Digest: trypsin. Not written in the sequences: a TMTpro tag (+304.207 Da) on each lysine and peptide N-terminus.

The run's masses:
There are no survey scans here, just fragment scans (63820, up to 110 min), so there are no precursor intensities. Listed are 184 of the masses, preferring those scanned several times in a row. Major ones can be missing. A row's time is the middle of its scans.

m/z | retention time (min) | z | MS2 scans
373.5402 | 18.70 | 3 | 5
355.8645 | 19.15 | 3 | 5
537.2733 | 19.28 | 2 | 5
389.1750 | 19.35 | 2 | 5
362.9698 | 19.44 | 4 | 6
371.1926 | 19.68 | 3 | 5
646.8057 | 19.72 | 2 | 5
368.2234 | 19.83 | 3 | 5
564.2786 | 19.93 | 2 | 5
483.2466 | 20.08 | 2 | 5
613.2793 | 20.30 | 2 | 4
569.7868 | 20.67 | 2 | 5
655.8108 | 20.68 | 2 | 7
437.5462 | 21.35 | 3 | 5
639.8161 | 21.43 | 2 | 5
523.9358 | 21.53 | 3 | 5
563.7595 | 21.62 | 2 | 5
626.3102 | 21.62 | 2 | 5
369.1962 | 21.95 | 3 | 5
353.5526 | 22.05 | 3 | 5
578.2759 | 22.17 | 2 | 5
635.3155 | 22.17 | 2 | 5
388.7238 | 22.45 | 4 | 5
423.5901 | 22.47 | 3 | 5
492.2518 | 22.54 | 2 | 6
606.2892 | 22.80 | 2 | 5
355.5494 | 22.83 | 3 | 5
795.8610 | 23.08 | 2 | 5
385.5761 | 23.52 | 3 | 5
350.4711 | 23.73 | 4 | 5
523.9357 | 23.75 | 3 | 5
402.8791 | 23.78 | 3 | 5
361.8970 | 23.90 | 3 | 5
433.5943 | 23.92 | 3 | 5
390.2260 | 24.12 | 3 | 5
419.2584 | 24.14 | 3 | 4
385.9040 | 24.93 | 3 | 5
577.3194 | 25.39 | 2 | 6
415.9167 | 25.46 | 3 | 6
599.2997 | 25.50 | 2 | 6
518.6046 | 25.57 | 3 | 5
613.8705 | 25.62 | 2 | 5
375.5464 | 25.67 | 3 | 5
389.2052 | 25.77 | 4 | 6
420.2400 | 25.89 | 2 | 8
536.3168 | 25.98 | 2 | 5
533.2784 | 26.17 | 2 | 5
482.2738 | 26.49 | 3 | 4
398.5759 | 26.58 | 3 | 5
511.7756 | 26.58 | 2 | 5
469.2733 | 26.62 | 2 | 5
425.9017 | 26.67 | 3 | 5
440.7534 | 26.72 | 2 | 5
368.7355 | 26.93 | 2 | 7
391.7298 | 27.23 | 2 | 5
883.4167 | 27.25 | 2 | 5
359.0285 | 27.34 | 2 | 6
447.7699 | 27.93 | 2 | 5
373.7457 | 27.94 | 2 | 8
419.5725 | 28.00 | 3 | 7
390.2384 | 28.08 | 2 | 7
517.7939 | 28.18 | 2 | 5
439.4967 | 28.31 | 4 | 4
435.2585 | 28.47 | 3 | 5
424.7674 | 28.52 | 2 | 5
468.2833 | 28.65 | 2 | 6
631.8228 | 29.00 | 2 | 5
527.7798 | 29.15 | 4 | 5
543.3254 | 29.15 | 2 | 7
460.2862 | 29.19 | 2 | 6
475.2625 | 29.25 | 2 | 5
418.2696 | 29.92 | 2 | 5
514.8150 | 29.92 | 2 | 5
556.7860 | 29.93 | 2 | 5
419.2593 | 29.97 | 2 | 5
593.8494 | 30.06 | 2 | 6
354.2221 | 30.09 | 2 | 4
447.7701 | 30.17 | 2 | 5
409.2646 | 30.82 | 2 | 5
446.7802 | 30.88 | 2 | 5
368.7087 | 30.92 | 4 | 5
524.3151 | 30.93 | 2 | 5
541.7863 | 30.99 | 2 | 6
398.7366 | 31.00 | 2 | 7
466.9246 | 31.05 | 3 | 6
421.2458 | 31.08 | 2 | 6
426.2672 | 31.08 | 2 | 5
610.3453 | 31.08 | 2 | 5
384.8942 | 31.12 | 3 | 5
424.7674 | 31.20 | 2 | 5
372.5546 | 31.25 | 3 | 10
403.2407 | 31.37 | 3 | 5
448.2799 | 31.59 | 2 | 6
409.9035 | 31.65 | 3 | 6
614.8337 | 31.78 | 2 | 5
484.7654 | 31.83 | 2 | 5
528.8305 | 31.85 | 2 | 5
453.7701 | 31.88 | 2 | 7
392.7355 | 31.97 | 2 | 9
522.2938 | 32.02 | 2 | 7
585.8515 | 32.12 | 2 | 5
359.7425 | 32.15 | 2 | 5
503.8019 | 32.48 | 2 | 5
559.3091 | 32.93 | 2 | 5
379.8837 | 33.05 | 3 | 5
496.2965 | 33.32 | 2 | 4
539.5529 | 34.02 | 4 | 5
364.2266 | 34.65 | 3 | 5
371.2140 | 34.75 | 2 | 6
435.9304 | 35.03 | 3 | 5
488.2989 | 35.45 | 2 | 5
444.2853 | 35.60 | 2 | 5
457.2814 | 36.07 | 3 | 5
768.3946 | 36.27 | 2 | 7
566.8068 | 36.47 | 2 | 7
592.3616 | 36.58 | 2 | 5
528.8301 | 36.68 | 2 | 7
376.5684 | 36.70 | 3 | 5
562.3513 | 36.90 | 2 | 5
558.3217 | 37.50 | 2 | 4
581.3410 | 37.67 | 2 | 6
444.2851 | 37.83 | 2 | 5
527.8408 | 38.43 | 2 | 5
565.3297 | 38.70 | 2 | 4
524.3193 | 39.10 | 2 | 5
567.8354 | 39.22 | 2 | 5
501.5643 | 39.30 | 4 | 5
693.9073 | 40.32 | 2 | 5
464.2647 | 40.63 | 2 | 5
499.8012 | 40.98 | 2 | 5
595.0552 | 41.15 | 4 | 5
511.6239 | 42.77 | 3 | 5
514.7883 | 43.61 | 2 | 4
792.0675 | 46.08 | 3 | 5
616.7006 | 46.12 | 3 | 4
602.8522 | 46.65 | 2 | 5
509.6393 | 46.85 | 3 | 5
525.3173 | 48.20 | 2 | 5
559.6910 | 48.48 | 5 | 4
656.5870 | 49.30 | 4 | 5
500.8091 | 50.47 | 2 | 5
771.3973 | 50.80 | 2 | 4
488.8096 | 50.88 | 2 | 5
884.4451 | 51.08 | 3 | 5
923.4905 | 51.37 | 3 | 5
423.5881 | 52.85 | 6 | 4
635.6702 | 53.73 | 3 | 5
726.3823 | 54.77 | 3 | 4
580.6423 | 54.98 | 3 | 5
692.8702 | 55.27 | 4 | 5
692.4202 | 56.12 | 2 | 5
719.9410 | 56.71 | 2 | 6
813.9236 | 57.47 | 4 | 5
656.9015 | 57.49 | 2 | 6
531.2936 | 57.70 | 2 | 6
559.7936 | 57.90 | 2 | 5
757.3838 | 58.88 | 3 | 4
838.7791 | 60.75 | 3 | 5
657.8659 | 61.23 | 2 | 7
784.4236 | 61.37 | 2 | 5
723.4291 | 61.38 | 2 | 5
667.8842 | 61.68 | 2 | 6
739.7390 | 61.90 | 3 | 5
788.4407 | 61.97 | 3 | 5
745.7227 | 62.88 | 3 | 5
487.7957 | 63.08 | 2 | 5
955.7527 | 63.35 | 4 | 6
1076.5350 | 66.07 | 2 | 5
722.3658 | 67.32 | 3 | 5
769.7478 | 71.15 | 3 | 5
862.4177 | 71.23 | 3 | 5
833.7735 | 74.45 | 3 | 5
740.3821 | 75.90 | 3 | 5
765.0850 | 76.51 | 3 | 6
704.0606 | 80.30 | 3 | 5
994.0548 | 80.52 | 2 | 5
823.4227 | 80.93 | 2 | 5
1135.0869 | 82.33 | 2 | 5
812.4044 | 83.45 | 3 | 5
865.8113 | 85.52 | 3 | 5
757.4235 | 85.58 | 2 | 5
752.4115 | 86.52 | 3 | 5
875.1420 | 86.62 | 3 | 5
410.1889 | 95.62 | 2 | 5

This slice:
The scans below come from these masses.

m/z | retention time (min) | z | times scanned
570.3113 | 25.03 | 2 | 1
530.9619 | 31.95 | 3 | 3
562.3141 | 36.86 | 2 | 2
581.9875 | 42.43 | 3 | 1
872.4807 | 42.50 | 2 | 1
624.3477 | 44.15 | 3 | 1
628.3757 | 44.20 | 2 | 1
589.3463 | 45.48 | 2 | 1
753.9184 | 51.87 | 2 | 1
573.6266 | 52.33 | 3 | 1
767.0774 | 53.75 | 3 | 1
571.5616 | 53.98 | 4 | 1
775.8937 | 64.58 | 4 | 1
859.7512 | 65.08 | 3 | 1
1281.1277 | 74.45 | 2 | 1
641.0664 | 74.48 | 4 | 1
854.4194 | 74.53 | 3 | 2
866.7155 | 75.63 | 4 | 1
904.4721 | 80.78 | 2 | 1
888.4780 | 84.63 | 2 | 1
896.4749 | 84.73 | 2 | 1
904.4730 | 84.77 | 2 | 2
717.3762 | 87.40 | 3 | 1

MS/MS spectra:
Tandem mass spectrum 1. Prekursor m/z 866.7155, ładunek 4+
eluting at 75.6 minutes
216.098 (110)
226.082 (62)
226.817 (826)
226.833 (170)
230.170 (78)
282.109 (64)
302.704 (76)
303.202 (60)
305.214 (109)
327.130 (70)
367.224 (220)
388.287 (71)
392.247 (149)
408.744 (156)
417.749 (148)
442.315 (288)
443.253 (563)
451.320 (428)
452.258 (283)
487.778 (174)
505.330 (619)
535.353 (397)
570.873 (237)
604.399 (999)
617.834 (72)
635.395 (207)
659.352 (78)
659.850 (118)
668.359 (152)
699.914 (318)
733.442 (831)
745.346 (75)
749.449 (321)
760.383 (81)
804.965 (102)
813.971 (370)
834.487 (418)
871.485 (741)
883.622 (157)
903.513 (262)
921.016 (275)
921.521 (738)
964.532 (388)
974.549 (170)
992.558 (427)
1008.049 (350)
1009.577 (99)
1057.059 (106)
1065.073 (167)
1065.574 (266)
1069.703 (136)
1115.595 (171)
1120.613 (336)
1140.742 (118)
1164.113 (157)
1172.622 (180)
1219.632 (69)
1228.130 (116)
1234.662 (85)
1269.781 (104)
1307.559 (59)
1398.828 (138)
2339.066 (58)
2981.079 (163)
Top candidate: SLVETSAQNTNSSVDEVEEAWKK [confident]
Interpreted peaks: int NT = 216.098, whole tag = 305.214, b1 = 392.247, y2^2+ = 442.315, int LVET = 443.253, y1 = 451.320, b2 = 505.330, y3^2+ = 535.353, y4^2+ = 570.873, b3 = 604.399, y5^2+ = 635.395, y6^2+ = 699.914, b4 = 733.442, y7^2+ = 749.449, y8-18^2+ = 804.965, y8^2+ = 813.971, b5 = 834.487, y9^2+ = 871.485, y2 = 883.622, b6-18 = 903.513, y10^2+ = 921.016, b6 = 921.521, y11^2+ = 964.532, b7-18 = 974.549, b7 = 992.558, y12^2+ = 1008.049, y13^2+ = 1065.073, y13^2+ isotope = 1065.574, y3 = 1069.703, y14^2+ = 1115.595, b8 = 1120.613, y4 = 1140.742, y15-17^2+ = 1164.113, y15^2+ = 1172.622, y16-17^2+ = 1228.130, b9 = 1234.662, y5 = 1269.781, y6 = 1398.828

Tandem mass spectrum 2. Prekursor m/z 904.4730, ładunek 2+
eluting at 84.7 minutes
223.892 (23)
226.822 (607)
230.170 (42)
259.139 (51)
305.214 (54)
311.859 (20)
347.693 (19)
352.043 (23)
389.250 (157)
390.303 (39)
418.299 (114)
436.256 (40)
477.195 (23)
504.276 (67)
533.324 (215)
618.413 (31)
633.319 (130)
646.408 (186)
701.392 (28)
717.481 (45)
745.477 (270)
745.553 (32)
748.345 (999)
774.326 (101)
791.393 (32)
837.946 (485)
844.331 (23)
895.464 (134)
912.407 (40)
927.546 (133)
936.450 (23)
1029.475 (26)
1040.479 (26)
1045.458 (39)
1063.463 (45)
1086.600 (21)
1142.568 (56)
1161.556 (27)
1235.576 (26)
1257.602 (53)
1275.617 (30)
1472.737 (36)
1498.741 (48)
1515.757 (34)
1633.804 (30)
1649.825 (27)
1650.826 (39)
Top candidate: IDIVPW(+31.99)DEDITR [probable]
Interpreted peaks: y2-17 = 259.139, whole tag = 305.214, y3 = 389.250, a1 = 390.303, b1 = 418.299, y4 = 504.276, b2 = 533.324, a3 = 618.413, y5 = 633.319, b3 = 646.408, a4 = 717.481, b4 = 745.477, y6 = 748.345, prec-18^2+ = 895.464, y8-18 = 1045.458, y8 = 1063.463, y10-18 = 1257.602, y10 = 1275.617

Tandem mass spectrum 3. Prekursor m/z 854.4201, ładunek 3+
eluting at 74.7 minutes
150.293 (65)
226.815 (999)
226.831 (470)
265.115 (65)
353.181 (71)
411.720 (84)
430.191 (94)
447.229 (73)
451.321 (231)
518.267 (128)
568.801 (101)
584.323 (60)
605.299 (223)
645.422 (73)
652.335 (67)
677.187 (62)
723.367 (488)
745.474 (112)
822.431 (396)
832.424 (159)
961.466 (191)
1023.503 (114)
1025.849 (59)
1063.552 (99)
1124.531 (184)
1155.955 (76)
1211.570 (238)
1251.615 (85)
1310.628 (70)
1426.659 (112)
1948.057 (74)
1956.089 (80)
Top candidate: MESAVSNLDVSYENLSAANSR [confident]
Interpreted peaks: int SNLD = 430.191, y4 = 447.229, y5 = 518.267, y6 = 605.299, b4 = 723.367, b5 = 822.431, y8 = 832.424, y9 = 961.466, b7 = 1023.503, y10 = 1124.531, y11 = 1211.570, b9 = 1251.615, y12 = 1310.628

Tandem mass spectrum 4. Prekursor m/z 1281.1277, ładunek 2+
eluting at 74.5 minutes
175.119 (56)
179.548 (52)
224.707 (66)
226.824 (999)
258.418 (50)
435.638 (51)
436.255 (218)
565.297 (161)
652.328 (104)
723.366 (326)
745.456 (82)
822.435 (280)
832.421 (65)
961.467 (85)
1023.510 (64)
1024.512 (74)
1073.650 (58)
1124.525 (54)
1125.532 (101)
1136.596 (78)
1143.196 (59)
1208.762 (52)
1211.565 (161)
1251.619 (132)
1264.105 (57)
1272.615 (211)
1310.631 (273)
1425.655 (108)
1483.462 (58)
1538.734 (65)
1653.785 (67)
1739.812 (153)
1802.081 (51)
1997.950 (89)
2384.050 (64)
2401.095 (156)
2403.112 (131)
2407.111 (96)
Same neutral mass as scan 3, at another charge and at about the same time. The peaks in common include scan 3's b5, b7, b9, y8, y9, y10, y11 and y12.
Top candidate: MESAVSNLDVSYENLSAANSR [confident]
Interpreted peaks: y1 = 175.119, b1 = 436.255, b2 = 565.297, b3 = 652.328, b4 = 723.366, b5 = 822.435, y8 = 832.421, y9 = 961.467, b7 = 1023.510, b7 isotope = 1024.512, y10 = 1124.525, b8 = 1136.596, y11 = 1211.565, b9 = 1251.619, prec-17^2+ = 1272.615, y12 = 1310.631, y13 = 1425.655, y14 = 1538.734, y16 = 1739.812

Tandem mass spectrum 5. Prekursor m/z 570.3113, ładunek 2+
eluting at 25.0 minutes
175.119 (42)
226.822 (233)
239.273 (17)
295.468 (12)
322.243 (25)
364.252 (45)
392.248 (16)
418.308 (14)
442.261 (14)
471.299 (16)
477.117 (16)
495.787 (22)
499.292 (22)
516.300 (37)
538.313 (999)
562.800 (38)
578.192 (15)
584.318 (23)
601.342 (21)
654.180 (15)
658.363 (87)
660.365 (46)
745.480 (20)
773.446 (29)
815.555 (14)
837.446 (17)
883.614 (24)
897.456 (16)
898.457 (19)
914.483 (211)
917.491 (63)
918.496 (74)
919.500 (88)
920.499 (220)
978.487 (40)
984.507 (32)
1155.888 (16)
Top candidate: SM(+15.99)GQIQR [probable]
Interpreted peaks: y1 = 175.119, a1 = 364.252, b1 = 392.248, prec-64^2+ = 538.313, y5-17 = 584.318, y5 = 601.342, b4-64 = 660.365, b5-64 = 773.446, b5 = 837.446

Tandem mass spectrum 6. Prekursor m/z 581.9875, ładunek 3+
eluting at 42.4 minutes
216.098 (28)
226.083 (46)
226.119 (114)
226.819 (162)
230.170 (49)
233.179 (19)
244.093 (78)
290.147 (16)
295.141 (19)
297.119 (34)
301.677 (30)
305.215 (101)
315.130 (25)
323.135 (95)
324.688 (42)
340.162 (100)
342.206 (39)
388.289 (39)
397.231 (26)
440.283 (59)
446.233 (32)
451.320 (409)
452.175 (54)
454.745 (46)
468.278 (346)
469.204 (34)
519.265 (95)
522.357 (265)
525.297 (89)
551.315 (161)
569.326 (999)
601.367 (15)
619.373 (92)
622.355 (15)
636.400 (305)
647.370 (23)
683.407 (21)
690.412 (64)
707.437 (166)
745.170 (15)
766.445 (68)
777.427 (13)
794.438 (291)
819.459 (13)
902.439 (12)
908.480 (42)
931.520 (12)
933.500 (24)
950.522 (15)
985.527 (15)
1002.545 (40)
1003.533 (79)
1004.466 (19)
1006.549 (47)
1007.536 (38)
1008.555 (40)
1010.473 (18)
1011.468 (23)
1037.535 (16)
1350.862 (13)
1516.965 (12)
Top candidate: YTPQNEANAK [confident]
Interpreted peaks: int NE-28 = 216.098, int NE-18 = 226.083, int PQ = 226.119, int NE = 244.093, int NEA-18 = 297.119, whole tag = 305.215, int NEA = 315.130, int PQN = 340.162, a1 = 440.283, y1 = 451.320, b1 = 468.278, int PQNE = 469.204, y2 = 522.357, b2-18 = 551.315, b2 = 569.326, y3-17 = 619.373, y3 = 636.400, y4-17 = 690.412, y4 = 707.437, a4 = 766.445, b4 = 794.438, y5-17 = 819.459, b5 = 908.480, y6-17 = 933.500, y6 = 950.522

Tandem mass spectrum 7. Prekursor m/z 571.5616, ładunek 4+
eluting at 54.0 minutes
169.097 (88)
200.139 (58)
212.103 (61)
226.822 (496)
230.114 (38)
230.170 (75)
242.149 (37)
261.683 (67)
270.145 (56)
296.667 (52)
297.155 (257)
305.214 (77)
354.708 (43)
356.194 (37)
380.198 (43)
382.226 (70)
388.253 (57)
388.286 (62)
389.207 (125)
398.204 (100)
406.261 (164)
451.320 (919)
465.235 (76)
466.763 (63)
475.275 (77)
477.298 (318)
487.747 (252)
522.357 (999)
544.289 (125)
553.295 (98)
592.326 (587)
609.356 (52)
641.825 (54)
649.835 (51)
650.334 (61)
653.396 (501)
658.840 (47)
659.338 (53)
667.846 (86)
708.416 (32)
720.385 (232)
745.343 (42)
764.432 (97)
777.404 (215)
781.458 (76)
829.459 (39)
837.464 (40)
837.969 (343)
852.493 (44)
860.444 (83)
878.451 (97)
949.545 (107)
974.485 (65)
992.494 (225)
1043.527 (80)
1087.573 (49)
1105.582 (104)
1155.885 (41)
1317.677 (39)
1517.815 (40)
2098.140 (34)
Top candidate: TADQGTNIQTPAQMAK [confident]
Interpreted peaks: int PA = 169.097, int QT-18 = 212.103, int QT = 230.114, int IQ = 242.149, y2^2+ = 261.683, int TPA = 270.145, int PAQ = 297.155, whole tag = 305.214, int NIQ = 356.194, int QTPA = 398.204, b1 = 406.261, y1 = 451.320, y6-17^2+ = 466.763, y6^2+ = 475.275, b2 = 477.298, y2 = 522.357, b3 = 592.326, y3 = 653.396, b4 = 720.385, y4-17 = 764.432, b5 = 777.404, y4 = 781.458, y5 = 852.493, b6-18 = 860.444, b6 = 878.451, y6 = 949.545, b7-18 = 974.485, b7 = 992.494, b8-18 = 1087.573, b8 = 1105.582

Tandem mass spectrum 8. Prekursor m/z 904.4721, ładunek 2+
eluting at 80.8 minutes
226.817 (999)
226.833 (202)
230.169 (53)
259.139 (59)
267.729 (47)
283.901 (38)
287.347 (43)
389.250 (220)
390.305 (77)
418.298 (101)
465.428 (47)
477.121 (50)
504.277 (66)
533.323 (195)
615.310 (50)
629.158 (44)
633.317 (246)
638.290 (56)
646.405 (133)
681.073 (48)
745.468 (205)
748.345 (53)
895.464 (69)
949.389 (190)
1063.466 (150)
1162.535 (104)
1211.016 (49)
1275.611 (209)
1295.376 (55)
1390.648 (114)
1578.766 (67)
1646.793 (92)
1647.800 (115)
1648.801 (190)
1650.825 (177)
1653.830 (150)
The same precursor as scan 2, but 4 min earlier. Shared peaks include that scan's b3, b4, y3, y4, y5, y6, y8 and y10.
Top candidate: IDIVPW(+31.99)DEDITR [probable]
Interpreted peaks: y2-17 = 259.139, y3 = 389.250, a1 = 390.305, b1 = 418.298, y4 = 504.277, b2 = 533.323, y5-18 = 615.310, y5 = 633.317, b3 = 646.405, b4 = 745.468, y6 = 748.345, prec-18^2+ = 895.464, y7-17 = 949.389, y8 = 1063.466, y9 = 1162.535, y10 = 1275.611, y11 = 1390.648

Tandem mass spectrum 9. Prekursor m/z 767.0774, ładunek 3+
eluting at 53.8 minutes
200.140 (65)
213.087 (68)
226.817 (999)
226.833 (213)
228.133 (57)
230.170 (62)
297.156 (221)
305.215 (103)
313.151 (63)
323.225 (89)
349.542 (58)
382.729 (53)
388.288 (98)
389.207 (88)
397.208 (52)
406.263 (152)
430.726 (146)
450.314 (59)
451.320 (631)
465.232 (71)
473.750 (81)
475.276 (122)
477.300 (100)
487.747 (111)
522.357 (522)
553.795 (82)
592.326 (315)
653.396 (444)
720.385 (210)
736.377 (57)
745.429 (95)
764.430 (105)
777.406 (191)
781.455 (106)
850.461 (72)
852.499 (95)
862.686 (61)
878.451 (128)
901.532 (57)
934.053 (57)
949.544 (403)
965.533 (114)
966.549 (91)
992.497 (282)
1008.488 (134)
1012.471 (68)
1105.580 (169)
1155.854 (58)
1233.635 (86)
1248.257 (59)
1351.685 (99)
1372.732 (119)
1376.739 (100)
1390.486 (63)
Compared with scan 7, this peptide measures about 15.99 Da heavier. The peaks in common include scan 7's b6, b7, b8, y1, y2, y3, y4 and y5. Moved by the same mass: that scan's y6 to 965.533.
Top candidate: TADQGTNIQTP(+15.99)AQMAK [probable]
Interpreted peaks: int NI-28 = 200.140, int NI = 228.133, whole tag = 305.215, int P(+15.99)AQ = 313.151, b1 = 406.263, y1 = 451.320, b2 = 477.300, y2 = 522.357, b3 = 592.326, y3 = 653.396, b4 = 720.385, y4-17 = 764.430, b5 = 777.406, y4 = 781.455, a6 = 850.461, y5 = 852.499, b6 = 878.451, y6 = 965.533, b7 = 992.497, b8 = 1105.580, b9 = 1233.635

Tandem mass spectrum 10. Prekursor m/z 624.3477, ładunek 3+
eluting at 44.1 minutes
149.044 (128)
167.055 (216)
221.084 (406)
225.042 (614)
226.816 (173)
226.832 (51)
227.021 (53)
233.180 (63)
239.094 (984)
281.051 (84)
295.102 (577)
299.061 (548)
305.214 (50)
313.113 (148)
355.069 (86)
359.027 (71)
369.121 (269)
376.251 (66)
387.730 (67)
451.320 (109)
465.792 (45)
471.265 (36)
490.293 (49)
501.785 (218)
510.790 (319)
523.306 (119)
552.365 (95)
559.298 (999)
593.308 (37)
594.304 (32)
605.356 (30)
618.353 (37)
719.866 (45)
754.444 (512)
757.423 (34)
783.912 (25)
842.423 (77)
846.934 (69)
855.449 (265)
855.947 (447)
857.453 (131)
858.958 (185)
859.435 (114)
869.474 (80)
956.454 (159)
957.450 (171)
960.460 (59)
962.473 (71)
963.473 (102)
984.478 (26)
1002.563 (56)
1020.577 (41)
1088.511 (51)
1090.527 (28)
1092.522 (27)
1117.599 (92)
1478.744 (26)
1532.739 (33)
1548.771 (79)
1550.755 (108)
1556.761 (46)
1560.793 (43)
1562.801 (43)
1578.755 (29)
Top candidate: ANQRLDN(+0.98)MATK [confident]
Interpreted peaks: whole tag = 305.214, b1 = 376.251, b4^2+ = 387.730, y1 = 451.320, b2 = 490.293, b6^2+ = 501.785, y2 = 552.365, b7^2+ = 559.298, b3 = 618.353, y4 = 754.444, b4-17 = 757.423, y5 = 869.474, b6 = 1002.563, b7 = 1117.599, y10-17 = 1478.744

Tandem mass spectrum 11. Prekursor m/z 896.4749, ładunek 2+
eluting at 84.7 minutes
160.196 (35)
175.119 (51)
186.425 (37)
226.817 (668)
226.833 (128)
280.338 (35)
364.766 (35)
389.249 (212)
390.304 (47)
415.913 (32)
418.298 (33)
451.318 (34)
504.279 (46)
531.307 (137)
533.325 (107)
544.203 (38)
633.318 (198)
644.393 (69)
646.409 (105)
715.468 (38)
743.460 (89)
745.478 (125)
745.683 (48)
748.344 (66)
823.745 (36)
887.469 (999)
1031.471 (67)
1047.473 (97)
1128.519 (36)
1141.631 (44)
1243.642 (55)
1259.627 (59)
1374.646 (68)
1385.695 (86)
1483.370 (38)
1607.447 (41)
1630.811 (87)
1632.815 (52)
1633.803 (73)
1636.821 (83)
Relative to scan 8, the neutral mass is about 15.99 Da lighter. The peaks in common include scan 8's b1, b2, b3, b4, y3, y4, y5 and y6. Moved by the same mass: scan 8's y8 to 1047.473, y10 to 1259.627, y11 to 1374.646.
Top candidate: IDIVPW(+15.99)DEDITR [likely] or IDIVP(+15.99)WDEDITR [unlikely]
Interpreted peaks for the leading candidate: y1 = 175.119, y3 = 389.249, a1 = 390.304, b1 = 418.298, y4 = 504.279, b2 = 533.325, int PW(+15.99)DE = 544.203, y5 = 633.318, b3 = 646.409, b4 = 745.478, y6 = 748.344, prec-18^2+ = 887.469, y8 = 1047.473, y10 = 1259.627, y11 = 1374.646, b9-18 = 1385.695

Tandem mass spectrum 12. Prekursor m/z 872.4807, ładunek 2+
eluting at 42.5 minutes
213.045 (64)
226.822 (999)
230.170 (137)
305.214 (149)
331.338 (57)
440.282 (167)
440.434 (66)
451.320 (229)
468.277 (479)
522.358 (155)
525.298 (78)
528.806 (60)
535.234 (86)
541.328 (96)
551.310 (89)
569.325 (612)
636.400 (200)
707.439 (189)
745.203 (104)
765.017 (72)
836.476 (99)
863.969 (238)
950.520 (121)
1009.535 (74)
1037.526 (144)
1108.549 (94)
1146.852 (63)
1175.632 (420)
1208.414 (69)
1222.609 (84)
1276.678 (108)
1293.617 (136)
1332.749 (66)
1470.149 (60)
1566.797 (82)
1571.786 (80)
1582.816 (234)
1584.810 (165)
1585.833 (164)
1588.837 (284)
Same neutral mass as scan 6, at another charge and at about the same time. The peaks in common include scan 6's b1, b2, y1, y2, y3, y4 and y6.
Top candidate: YTPQNEANAK [confident]
Interpreted peaks: whole tag = 305.214, a1 = 440.282, y1 = 451.320, b1 = 468.277, y2 = 522.358, a2 = 541.328, b2-18 = 551.310, b2 = 569.325, y3 = 636.400, y4 = 707.439, y5 = 836.476, prec-17^2+ = 863.969, y6 = 950.520, b6 = 1037.526, b7 = 1108.549, y8 = 1175.632, b8 = 1222.609, y9 = 1276.678

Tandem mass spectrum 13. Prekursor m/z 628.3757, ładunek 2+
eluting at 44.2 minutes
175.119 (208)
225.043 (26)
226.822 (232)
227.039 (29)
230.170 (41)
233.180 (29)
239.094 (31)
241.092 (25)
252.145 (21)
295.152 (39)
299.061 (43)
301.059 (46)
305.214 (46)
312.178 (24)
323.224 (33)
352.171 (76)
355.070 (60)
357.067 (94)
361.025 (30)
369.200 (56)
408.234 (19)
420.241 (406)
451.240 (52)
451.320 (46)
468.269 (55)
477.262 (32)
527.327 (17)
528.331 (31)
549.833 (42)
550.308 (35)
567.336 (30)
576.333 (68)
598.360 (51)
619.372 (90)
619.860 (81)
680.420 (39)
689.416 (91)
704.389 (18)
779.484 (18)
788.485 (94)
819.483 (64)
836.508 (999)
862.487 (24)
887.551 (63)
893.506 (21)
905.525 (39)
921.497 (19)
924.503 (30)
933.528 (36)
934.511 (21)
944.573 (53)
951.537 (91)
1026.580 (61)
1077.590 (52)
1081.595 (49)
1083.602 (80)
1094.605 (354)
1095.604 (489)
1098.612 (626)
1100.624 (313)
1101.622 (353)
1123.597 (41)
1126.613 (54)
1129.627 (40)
Top candidate: N(+0.98)GVIVVGHR [confident]
Interpreted peaks: y1 = 175.119, y2-17 = 295.152, whole tag = 305.214, y2 = 312.178, y3-17 = 352.171, y3 = 369.200, b1 = 420.241, y4-17 = 451.240, y4 = 468.269, b2 = 477.262, y5-17 = 550.308, y5 = 567.336, b3 = 576.333, prec-18^2+ = 619.372, prec-17^2+ = 619.860, y6 = 680.420, b4 = 689.416, y7 = 779.484, b5 = 788.485, y8-17 = 819.483, y8 = 836.508, b6 = 887.551, b7 = 944.573

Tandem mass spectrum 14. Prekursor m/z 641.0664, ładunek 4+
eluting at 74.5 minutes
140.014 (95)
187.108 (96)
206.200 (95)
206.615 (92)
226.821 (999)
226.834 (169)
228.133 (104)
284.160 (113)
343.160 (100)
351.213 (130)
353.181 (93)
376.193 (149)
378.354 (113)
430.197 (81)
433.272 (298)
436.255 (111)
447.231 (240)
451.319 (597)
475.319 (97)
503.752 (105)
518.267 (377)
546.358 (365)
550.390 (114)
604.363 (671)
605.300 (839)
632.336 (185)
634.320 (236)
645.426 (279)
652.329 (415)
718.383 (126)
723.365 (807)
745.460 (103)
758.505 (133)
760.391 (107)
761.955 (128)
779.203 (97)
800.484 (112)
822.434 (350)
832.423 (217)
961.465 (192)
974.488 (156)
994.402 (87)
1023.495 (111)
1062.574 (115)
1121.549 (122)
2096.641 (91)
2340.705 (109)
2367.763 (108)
The same neutral mass as scan 3, in a different charge state and at about the same time. Recurring here: scan 3's b4, b5, y4, y5, y6, y8 and y9.
Top candidate: MESAVSNLDVSYENLSAANSR [confident]
Interpreted peaks: int NLD = 343.160, y3 = 376.193, b1 = 436.255, y4 = 447.231, y5 = 518.267, y6 = 605.300, b3-18 = 634.320, b3 = 652.329, y7 = 718.383, b4 = 723.365, b5 = 822.434, y8 = 832.423, y9 = 961.465

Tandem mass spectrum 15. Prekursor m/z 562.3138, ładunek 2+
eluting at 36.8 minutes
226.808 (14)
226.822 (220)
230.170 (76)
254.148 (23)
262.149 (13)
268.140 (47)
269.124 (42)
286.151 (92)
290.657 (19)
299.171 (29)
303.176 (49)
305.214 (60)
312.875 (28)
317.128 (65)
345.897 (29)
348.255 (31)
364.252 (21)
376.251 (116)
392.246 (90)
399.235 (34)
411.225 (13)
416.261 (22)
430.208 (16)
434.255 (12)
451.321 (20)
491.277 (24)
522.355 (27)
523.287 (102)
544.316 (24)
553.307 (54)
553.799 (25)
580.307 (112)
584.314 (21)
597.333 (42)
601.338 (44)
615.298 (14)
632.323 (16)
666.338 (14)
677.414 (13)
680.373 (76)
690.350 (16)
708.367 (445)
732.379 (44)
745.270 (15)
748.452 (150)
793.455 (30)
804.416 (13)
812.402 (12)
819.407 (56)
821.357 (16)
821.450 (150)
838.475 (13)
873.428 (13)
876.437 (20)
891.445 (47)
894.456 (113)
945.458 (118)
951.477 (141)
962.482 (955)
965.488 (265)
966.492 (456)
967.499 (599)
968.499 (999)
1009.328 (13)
Compared with scan 5, the neutral mass is about 15.99 Da lighter. Recurring here: scan 5's b1 and y5. Moved by the same mass: that scan's b5 to 821.450.
Top candidate: SMGQIQR [probable]
Interpreted peaks: y2-17 = 286.151, int GQI = 299.171, y2 = 303.176, whole tag = 305.214, int MGQ = 317.128, a1 = 364.252, b1 = 392.246, y3-17 = 399.235, y3 = 416.261, int MGQI = 430.208, b2 = 523.287, y4 = 544.316, prec-18^2+ = 553.307, prec-17^2+ = 553.799, b3 = 580.307, y5-17 = 584.314, y5 = 601.338, a4 = 680.373, b4-18 = 690.350, b4 = 708.367, y6 = 732.379, a5 = 793.455, b5-17 = 804.416, b5 = 821.450

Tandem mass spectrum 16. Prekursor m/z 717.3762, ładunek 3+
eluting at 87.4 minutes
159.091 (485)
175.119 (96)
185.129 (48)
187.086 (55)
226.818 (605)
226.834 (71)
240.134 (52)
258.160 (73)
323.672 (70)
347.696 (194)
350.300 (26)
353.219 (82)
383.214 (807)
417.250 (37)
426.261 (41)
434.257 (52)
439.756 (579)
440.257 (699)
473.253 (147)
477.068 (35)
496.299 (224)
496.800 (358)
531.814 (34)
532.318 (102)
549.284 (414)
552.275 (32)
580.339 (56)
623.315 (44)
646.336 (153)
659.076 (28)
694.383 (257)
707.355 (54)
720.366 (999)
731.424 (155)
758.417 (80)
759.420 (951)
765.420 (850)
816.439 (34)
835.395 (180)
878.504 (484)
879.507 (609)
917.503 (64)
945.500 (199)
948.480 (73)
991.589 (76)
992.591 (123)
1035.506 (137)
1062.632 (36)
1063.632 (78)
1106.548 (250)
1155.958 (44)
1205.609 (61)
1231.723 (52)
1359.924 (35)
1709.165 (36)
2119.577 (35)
Top candidate: EDPLWVASIDPATFER [confident]
Interpreted peaks: imm(W) = 159.091, y1 = 175.119, b1 = 434.257, b2 = 549.284, y4 = 552.275, y5 = 623.315, b3 = 646.336, y6 = 720.366, a4 = 731.424, b4 = 759.420, y7 = 835.395, a5 = 917.503, b5 = 945.500, y8 = 948.480, y9 = 1035.506, y10 = 1106.548, y11 = 1205.609

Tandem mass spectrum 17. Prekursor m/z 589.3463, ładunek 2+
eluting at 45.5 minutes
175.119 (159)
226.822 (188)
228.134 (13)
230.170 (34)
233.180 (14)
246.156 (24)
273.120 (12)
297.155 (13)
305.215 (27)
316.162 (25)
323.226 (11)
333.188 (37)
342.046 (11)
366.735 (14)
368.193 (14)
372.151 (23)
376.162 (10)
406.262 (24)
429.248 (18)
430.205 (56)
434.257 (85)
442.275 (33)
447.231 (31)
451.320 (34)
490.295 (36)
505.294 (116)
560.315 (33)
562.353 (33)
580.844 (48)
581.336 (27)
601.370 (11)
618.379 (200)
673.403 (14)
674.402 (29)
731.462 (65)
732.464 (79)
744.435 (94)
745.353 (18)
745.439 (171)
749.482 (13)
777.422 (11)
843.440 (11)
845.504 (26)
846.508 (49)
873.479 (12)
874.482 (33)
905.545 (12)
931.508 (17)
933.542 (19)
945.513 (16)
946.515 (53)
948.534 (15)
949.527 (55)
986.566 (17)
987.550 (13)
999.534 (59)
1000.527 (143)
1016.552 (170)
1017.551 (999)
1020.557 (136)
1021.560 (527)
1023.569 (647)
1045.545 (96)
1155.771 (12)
Top candidate: EAIINSAR [confident]
Interpreted peaks: y1 = 175.119, y2 = 246.156, int NSA = 273.120, whole tag = 305.215, y3-17 = 316.162, y3 = 333.188, a1 = 406.262, y4-17 = 430.205, b1 = 434.257, y4 = 447.231, b2 = 505.294, y5 = 560.315, b3 = 618.379, y6 = 673.403, b4 = 731.462, y7 = 744.435, b5 = 845.504

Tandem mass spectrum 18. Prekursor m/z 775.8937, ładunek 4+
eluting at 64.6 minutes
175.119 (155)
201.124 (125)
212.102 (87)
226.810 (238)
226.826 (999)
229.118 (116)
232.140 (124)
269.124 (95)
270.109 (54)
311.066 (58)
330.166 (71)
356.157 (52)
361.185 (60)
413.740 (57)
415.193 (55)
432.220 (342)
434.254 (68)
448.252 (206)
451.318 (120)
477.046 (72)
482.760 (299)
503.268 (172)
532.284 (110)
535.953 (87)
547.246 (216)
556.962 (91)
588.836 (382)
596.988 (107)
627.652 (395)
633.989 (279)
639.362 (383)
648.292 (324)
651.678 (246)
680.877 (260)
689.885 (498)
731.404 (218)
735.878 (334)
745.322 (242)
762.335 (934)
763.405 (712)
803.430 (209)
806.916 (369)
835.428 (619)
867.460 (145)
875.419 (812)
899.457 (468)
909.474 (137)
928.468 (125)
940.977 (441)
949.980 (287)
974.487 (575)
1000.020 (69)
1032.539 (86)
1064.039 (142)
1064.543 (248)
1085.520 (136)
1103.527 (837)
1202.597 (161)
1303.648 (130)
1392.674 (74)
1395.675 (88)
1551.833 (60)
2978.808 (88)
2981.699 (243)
Top candidate: AYRPGDVLTTM(+15.99)SGQTVEVLNTDAEGR [confident]
Interpreted peaks: y1 = 175.119, int TV = 201.124, int VE = 229.118, y2 = 232.140, int PGD = 270.109, int TVE = 330.166, y3 = 361.185, y4-17 = 415.193, y4 = 432.220, b6^2+ = 482.760, y5 = 547.246, b8^2+ = 588.836, b9^2+ = 639.362, y6 = 648.292, b10-18^2+ = 680.877, b10^2+ = 689.885, y7 = 762.335, b11^2+ = 763.405, b12^2+ = 806.916, b13^2+ = 835.428, y8 = 875.419, b14^2+ = 899.457, b15-18^2+ = 940.977, b15^2+ = 949.980, y9 = 974.487, b17^2+ = 1064.039, b17^2+ isotope = 1064.543, y10-18 = 1085.520, y10 = 1103.527, y11 = 1202.597, y12 = 1303.648

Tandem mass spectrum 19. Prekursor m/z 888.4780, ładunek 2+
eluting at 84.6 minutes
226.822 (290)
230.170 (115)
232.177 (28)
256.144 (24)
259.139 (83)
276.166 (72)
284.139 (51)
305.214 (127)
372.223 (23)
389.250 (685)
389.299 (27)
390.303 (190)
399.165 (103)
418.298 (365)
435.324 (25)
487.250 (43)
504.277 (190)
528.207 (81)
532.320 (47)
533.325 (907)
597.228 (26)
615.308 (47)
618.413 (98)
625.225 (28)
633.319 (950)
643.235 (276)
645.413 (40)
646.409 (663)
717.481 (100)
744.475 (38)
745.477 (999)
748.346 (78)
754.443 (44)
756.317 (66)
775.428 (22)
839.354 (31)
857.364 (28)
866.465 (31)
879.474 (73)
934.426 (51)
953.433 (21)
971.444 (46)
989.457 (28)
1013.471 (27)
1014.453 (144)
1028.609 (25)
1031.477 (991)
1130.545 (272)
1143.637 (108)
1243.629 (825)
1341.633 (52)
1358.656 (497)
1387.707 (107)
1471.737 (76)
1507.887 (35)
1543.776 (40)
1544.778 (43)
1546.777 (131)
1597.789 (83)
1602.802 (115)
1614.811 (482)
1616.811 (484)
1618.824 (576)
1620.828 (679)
Against scan 8, this peptide measures about 31.99 Da lighter. Shared peaks include scan 8's b1, b2, b3, b4, y3, y4, y5 and y6. Shifted by that mass: that scan's y8 to 1031.477, y9 to 1130.545, y10 to 1243.629, y11 to 1358.656.
Top candidate: IDIVPWDEDITR [confident]
Interpreted peaks: int PW-28 = 256.144, y2-17 = 259.139, y2 = 276.166, int PW = 284.139, whole tag = 305.214, y3-17 = 372.223, y3 = 389.250, a1 = 390.303, int PWD = 399.165, b1 = 418.298, y4-17 = 487.250, y4 = 504.277, int PWDE = 528.207, b2 = 533.325, y5-18 = 615.308, a3 = 618.413, y5 = 633.319, int PWDED = 643.235, b3 = 646.409, a4 = 717.481, b4 = 745.477, y6 = 748.346, int PWDEDI = 756.317, prec-18^2+ = 879.474, y7 = 934.426, y8-18 = 1013.471, y8-17 = 1014.453, b6 = 1028.609, y8 = 1031.477, y9 = 1130.545, b7 = 1143.637, y10 = 1243.629, y11-17 = 1341.633, y11 = 1358.656, b9 = 1387.707

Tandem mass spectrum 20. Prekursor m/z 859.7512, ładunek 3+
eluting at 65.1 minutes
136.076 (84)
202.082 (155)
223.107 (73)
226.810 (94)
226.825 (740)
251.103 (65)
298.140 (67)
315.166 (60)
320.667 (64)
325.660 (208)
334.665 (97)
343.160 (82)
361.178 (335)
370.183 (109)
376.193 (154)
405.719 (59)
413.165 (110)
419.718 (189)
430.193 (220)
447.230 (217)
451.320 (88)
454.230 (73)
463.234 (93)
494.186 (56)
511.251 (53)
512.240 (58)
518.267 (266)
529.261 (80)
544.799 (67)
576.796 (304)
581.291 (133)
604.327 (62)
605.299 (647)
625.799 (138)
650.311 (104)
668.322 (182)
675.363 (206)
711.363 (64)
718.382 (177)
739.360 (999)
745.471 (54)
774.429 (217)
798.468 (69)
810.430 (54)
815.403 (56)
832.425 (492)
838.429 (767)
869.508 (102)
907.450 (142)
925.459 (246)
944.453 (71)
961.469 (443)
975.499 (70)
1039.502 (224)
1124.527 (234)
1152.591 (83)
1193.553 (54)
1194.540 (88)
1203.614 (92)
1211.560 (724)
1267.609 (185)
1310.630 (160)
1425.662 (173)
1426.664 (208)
Against scan 4, this peptide measures about 15.99 Da heavier. Shared peaks include that scan's y8, y9, y10, y11, y12 and y13. Shifted by that mass: scan 4's b2 to 581.291, b3 to 668.322, b4 to 739.360, b5 to 838.429, b7 to 1039.502.
Top candidate: M(+15.99)ESAVSNLDVSYENLSAANSR [confident]
Interpreted peaks: imm(Y) = 136.076, int SN = 202.082, int SY-28 = 223.107, int SY = 251.103, int SNL = 315.166, int NLD = 343.160, y3 = 376.193, int SNLD = 430.193, y4 = 447.230, int SYEN = 494.186, y5 = 518.267, b2 = 581.291, b3-64 = 604.327, y6 = 605.299, b3-18 = 650.311, b3 = 668.322, b4-64 = 675.363, a4 = 711.363, y7 = 718.382, b4 = 739.360, b5-64 = 774.429, a5 = 810.430, y8-17 = 815.403, y8 = 832.425, b5 = 838.429, b6-18 = 907.450, b6 = 925.459, y9 = 961.469, b7-64 = 975.499, b7 = 1039.502, y10 = 1124.527, b8 = 1152.591, y11-18 = 1193.553, y11-17 = 1194.540, b9-64 = 1203.614, y11 = 1211.560, b9 = 1267.609, y12 = 1310.630, y13 = 1425.662, y13 isotope = 1426.664

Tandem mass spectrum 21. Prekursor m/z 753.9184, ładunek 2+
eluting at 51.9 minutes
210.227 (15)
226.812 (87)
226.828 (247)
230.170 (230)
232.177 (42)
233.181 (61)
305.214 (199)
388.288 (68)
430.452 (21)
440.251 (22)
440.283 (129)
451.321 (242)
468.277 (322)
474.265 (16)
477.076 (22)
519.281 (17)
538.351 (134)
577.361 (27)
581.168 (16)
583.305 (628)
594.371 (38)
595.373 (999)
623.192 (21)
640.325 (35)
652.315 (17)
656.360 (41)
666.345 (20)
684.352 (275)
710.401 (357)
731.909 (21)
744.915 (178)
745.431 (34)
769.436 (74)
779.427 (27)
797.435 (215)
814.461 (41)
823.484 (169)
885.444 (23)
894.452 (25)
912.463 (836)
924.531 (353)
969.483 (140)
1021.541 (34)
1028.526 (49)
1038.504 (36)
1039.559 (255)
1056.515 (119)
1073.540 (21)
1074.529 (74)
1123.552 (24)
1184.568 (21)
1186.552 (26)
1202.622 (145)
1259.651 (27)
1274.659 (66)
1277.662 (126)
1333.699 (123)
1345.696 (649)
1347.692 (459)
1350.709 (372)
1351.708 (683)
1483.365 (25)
Top candidate: YDTLDGSK [confident]
Interpreted peaks: whole tag = 305.214, a1 = 440.283, y1 = 451.321, b1 = 468.277, y2 = 538.351, y3-18 = 577.361, b2 = 583.305, y3 = 595.373, a3 = 656.360, b3-18 = 666.345, b3 = 684.352, y4 = 710.401, prec-18^2+ = 744.915, a4 = 769.436, b4-18 = 779.427, b4 = 797.435, y5 = 823.484, b5-18 = 894.452, b5 = 912.463, y6 = 924.531, b6 = 969.483, y7-18 = 1021.541, a7 = 1028.526, b7-18 = 1038.504, y7 = 1039.559, b7 = 1056.515

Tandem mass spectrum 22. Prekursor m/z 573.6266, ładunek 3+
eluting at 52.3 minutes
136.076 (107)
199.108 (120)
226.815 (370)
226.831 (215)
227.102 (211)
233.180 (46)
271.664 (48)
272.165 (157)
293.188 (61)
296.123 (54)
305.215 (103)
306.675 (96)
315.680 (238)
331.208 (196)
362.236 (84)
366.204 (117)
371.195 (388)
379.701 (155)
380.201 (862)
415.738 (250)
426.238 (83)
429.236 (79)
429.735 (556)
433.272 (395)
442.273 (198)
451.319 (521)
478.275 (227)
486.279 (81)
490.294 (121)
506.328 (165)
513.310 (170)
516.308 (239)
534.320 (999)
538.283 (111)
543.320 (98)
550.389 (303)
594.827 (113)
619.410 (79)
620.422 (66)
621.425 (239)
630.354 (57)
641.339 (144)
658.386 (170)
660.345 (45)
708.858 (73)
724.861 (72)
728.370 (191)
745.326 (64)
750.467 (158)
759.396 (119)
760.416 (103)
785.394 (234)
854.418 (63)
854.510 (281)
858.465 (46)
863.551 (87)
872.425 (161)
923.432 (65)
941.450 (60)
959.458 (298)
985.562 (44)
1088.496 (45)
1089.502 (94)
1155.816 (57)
Top candidate: GATPESSGSYGFVR [confident]
Interpreted peaks: imm(Y) = 136.076, whole tag = 305.215, b1 = 362.236, b2 = 433.272, y4 = 478.275, a3 = 506.328, b3-18 = 516.308, b3 = 534.320, y5 = 641.339, y6 = 728.370, b5 = 760.416, y7 = 785.394, y8-18 = 854.418, y8 = 872.425, y9-18 = 941.450, y9 = 959.458, y10 = 1088.496
Probably co-isolated: THSEVLEAVK, 3+, precursor 574.34. Ions: y1 = 451.319, b2 = 543.320, y2 = 550.389, y3 = 621.425, b3 = 630.354, y4 = 750.467, b4 = 759.396, b5 = 858.465, y5 = 863.551

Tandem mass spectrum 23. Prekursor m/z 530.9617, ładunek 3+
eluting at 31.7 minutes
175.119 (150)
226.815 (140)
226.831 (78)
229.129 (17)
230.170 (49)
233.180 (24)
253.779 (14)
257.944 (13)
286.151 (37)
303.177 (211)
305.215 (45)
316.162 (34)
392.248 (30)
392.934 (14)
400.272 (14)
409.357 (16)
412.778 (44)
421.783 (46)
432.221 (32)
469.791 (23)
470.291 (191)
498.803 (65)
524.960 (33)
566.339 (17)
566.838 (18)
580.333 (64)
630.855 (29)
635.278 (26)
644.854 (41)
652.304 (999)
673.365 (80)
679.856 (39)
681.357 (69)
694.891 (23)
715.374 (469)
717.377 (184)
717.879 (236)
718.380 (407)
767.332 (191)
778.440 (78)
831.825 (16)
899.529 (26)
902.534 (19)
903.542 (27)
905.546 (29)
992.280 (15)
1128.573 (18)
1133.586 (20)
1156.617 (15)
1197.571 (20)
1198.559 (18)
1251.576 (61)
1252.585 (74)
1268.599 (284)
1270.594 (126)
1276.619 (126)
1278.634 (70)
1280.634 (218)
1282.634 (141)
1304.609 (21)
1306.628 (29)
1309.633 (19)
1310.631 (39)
Top candidate: SKN(+0.98)GYEGAR [confident]
Interpreted peaks: y1 = 175.119, y2-17 = 229.129, y3-17 = 286.151, y3 = 303.177, whole tag = 305.215, b1 = 392.248, b2^2+ = 412.778, y4 = 432.221, b3^2+ = 470.291, b4^2+ = 498.803, prec-18^3+ = 524.960, b5^2+ = 580.333, y6-17 = 635.278, b6^2+ = 644.854, y6 = 652.304, b7^2+ = 673.365, y7 = 767.332

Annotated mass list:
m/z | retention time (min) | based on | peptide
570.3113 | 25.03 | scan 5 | SM(+15.99)GQIQR
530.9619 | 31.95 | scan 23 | SKN(+0.98)GYEGAR
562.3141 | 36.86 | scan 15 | SMGQIQR
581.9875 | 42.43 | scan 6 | YTPQNEANAK
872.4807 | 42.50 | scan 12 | YTPQNEANAK
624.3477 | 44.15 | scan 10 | ANQRLDN(+0.98)MATK
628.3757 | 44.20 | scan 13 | N(+0.98)GVIVVGHR
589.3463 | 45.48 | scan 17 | EAIINSAR
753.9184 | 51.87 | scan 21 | YDTLDGSK
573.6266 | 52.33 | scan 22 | GATPESSGSYGFVR
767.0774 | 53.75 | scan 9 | TADQGTNIQTP(+15.99)AQMAK
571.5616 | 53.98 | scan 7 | TADQGTNIQTPAQMAK
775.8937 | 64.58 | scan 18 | AYRPGDVLTTM(+15.99)SGQTVEVLNTDAEGR
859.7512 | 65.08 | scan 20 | M(+15.99)ESAVSNLDVSYENLSAANSR
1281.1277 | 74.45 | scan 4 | MESAVSNLDVSYENLSAANSR
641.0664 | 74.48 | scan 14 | MESAVSNLDVSYENLSAANSR
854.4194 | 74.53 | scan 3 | MESAVSNLDVSYENLSAANSR
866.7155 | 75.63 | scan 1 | SLVETSAQNTNSSVDEVEEAWKK
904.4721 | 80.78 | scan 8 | IDIVPW(+31.99)DEDITR
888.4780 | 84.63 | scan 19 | IDIVPWDEDITR
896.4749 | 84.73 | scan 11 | IDIVPW(+15.99)DEDITR (uncertain)
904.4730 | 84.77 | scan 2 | IDIVPW(+31.99)DEDITR
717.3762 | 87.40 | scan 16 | EDPLWVASIDPATFER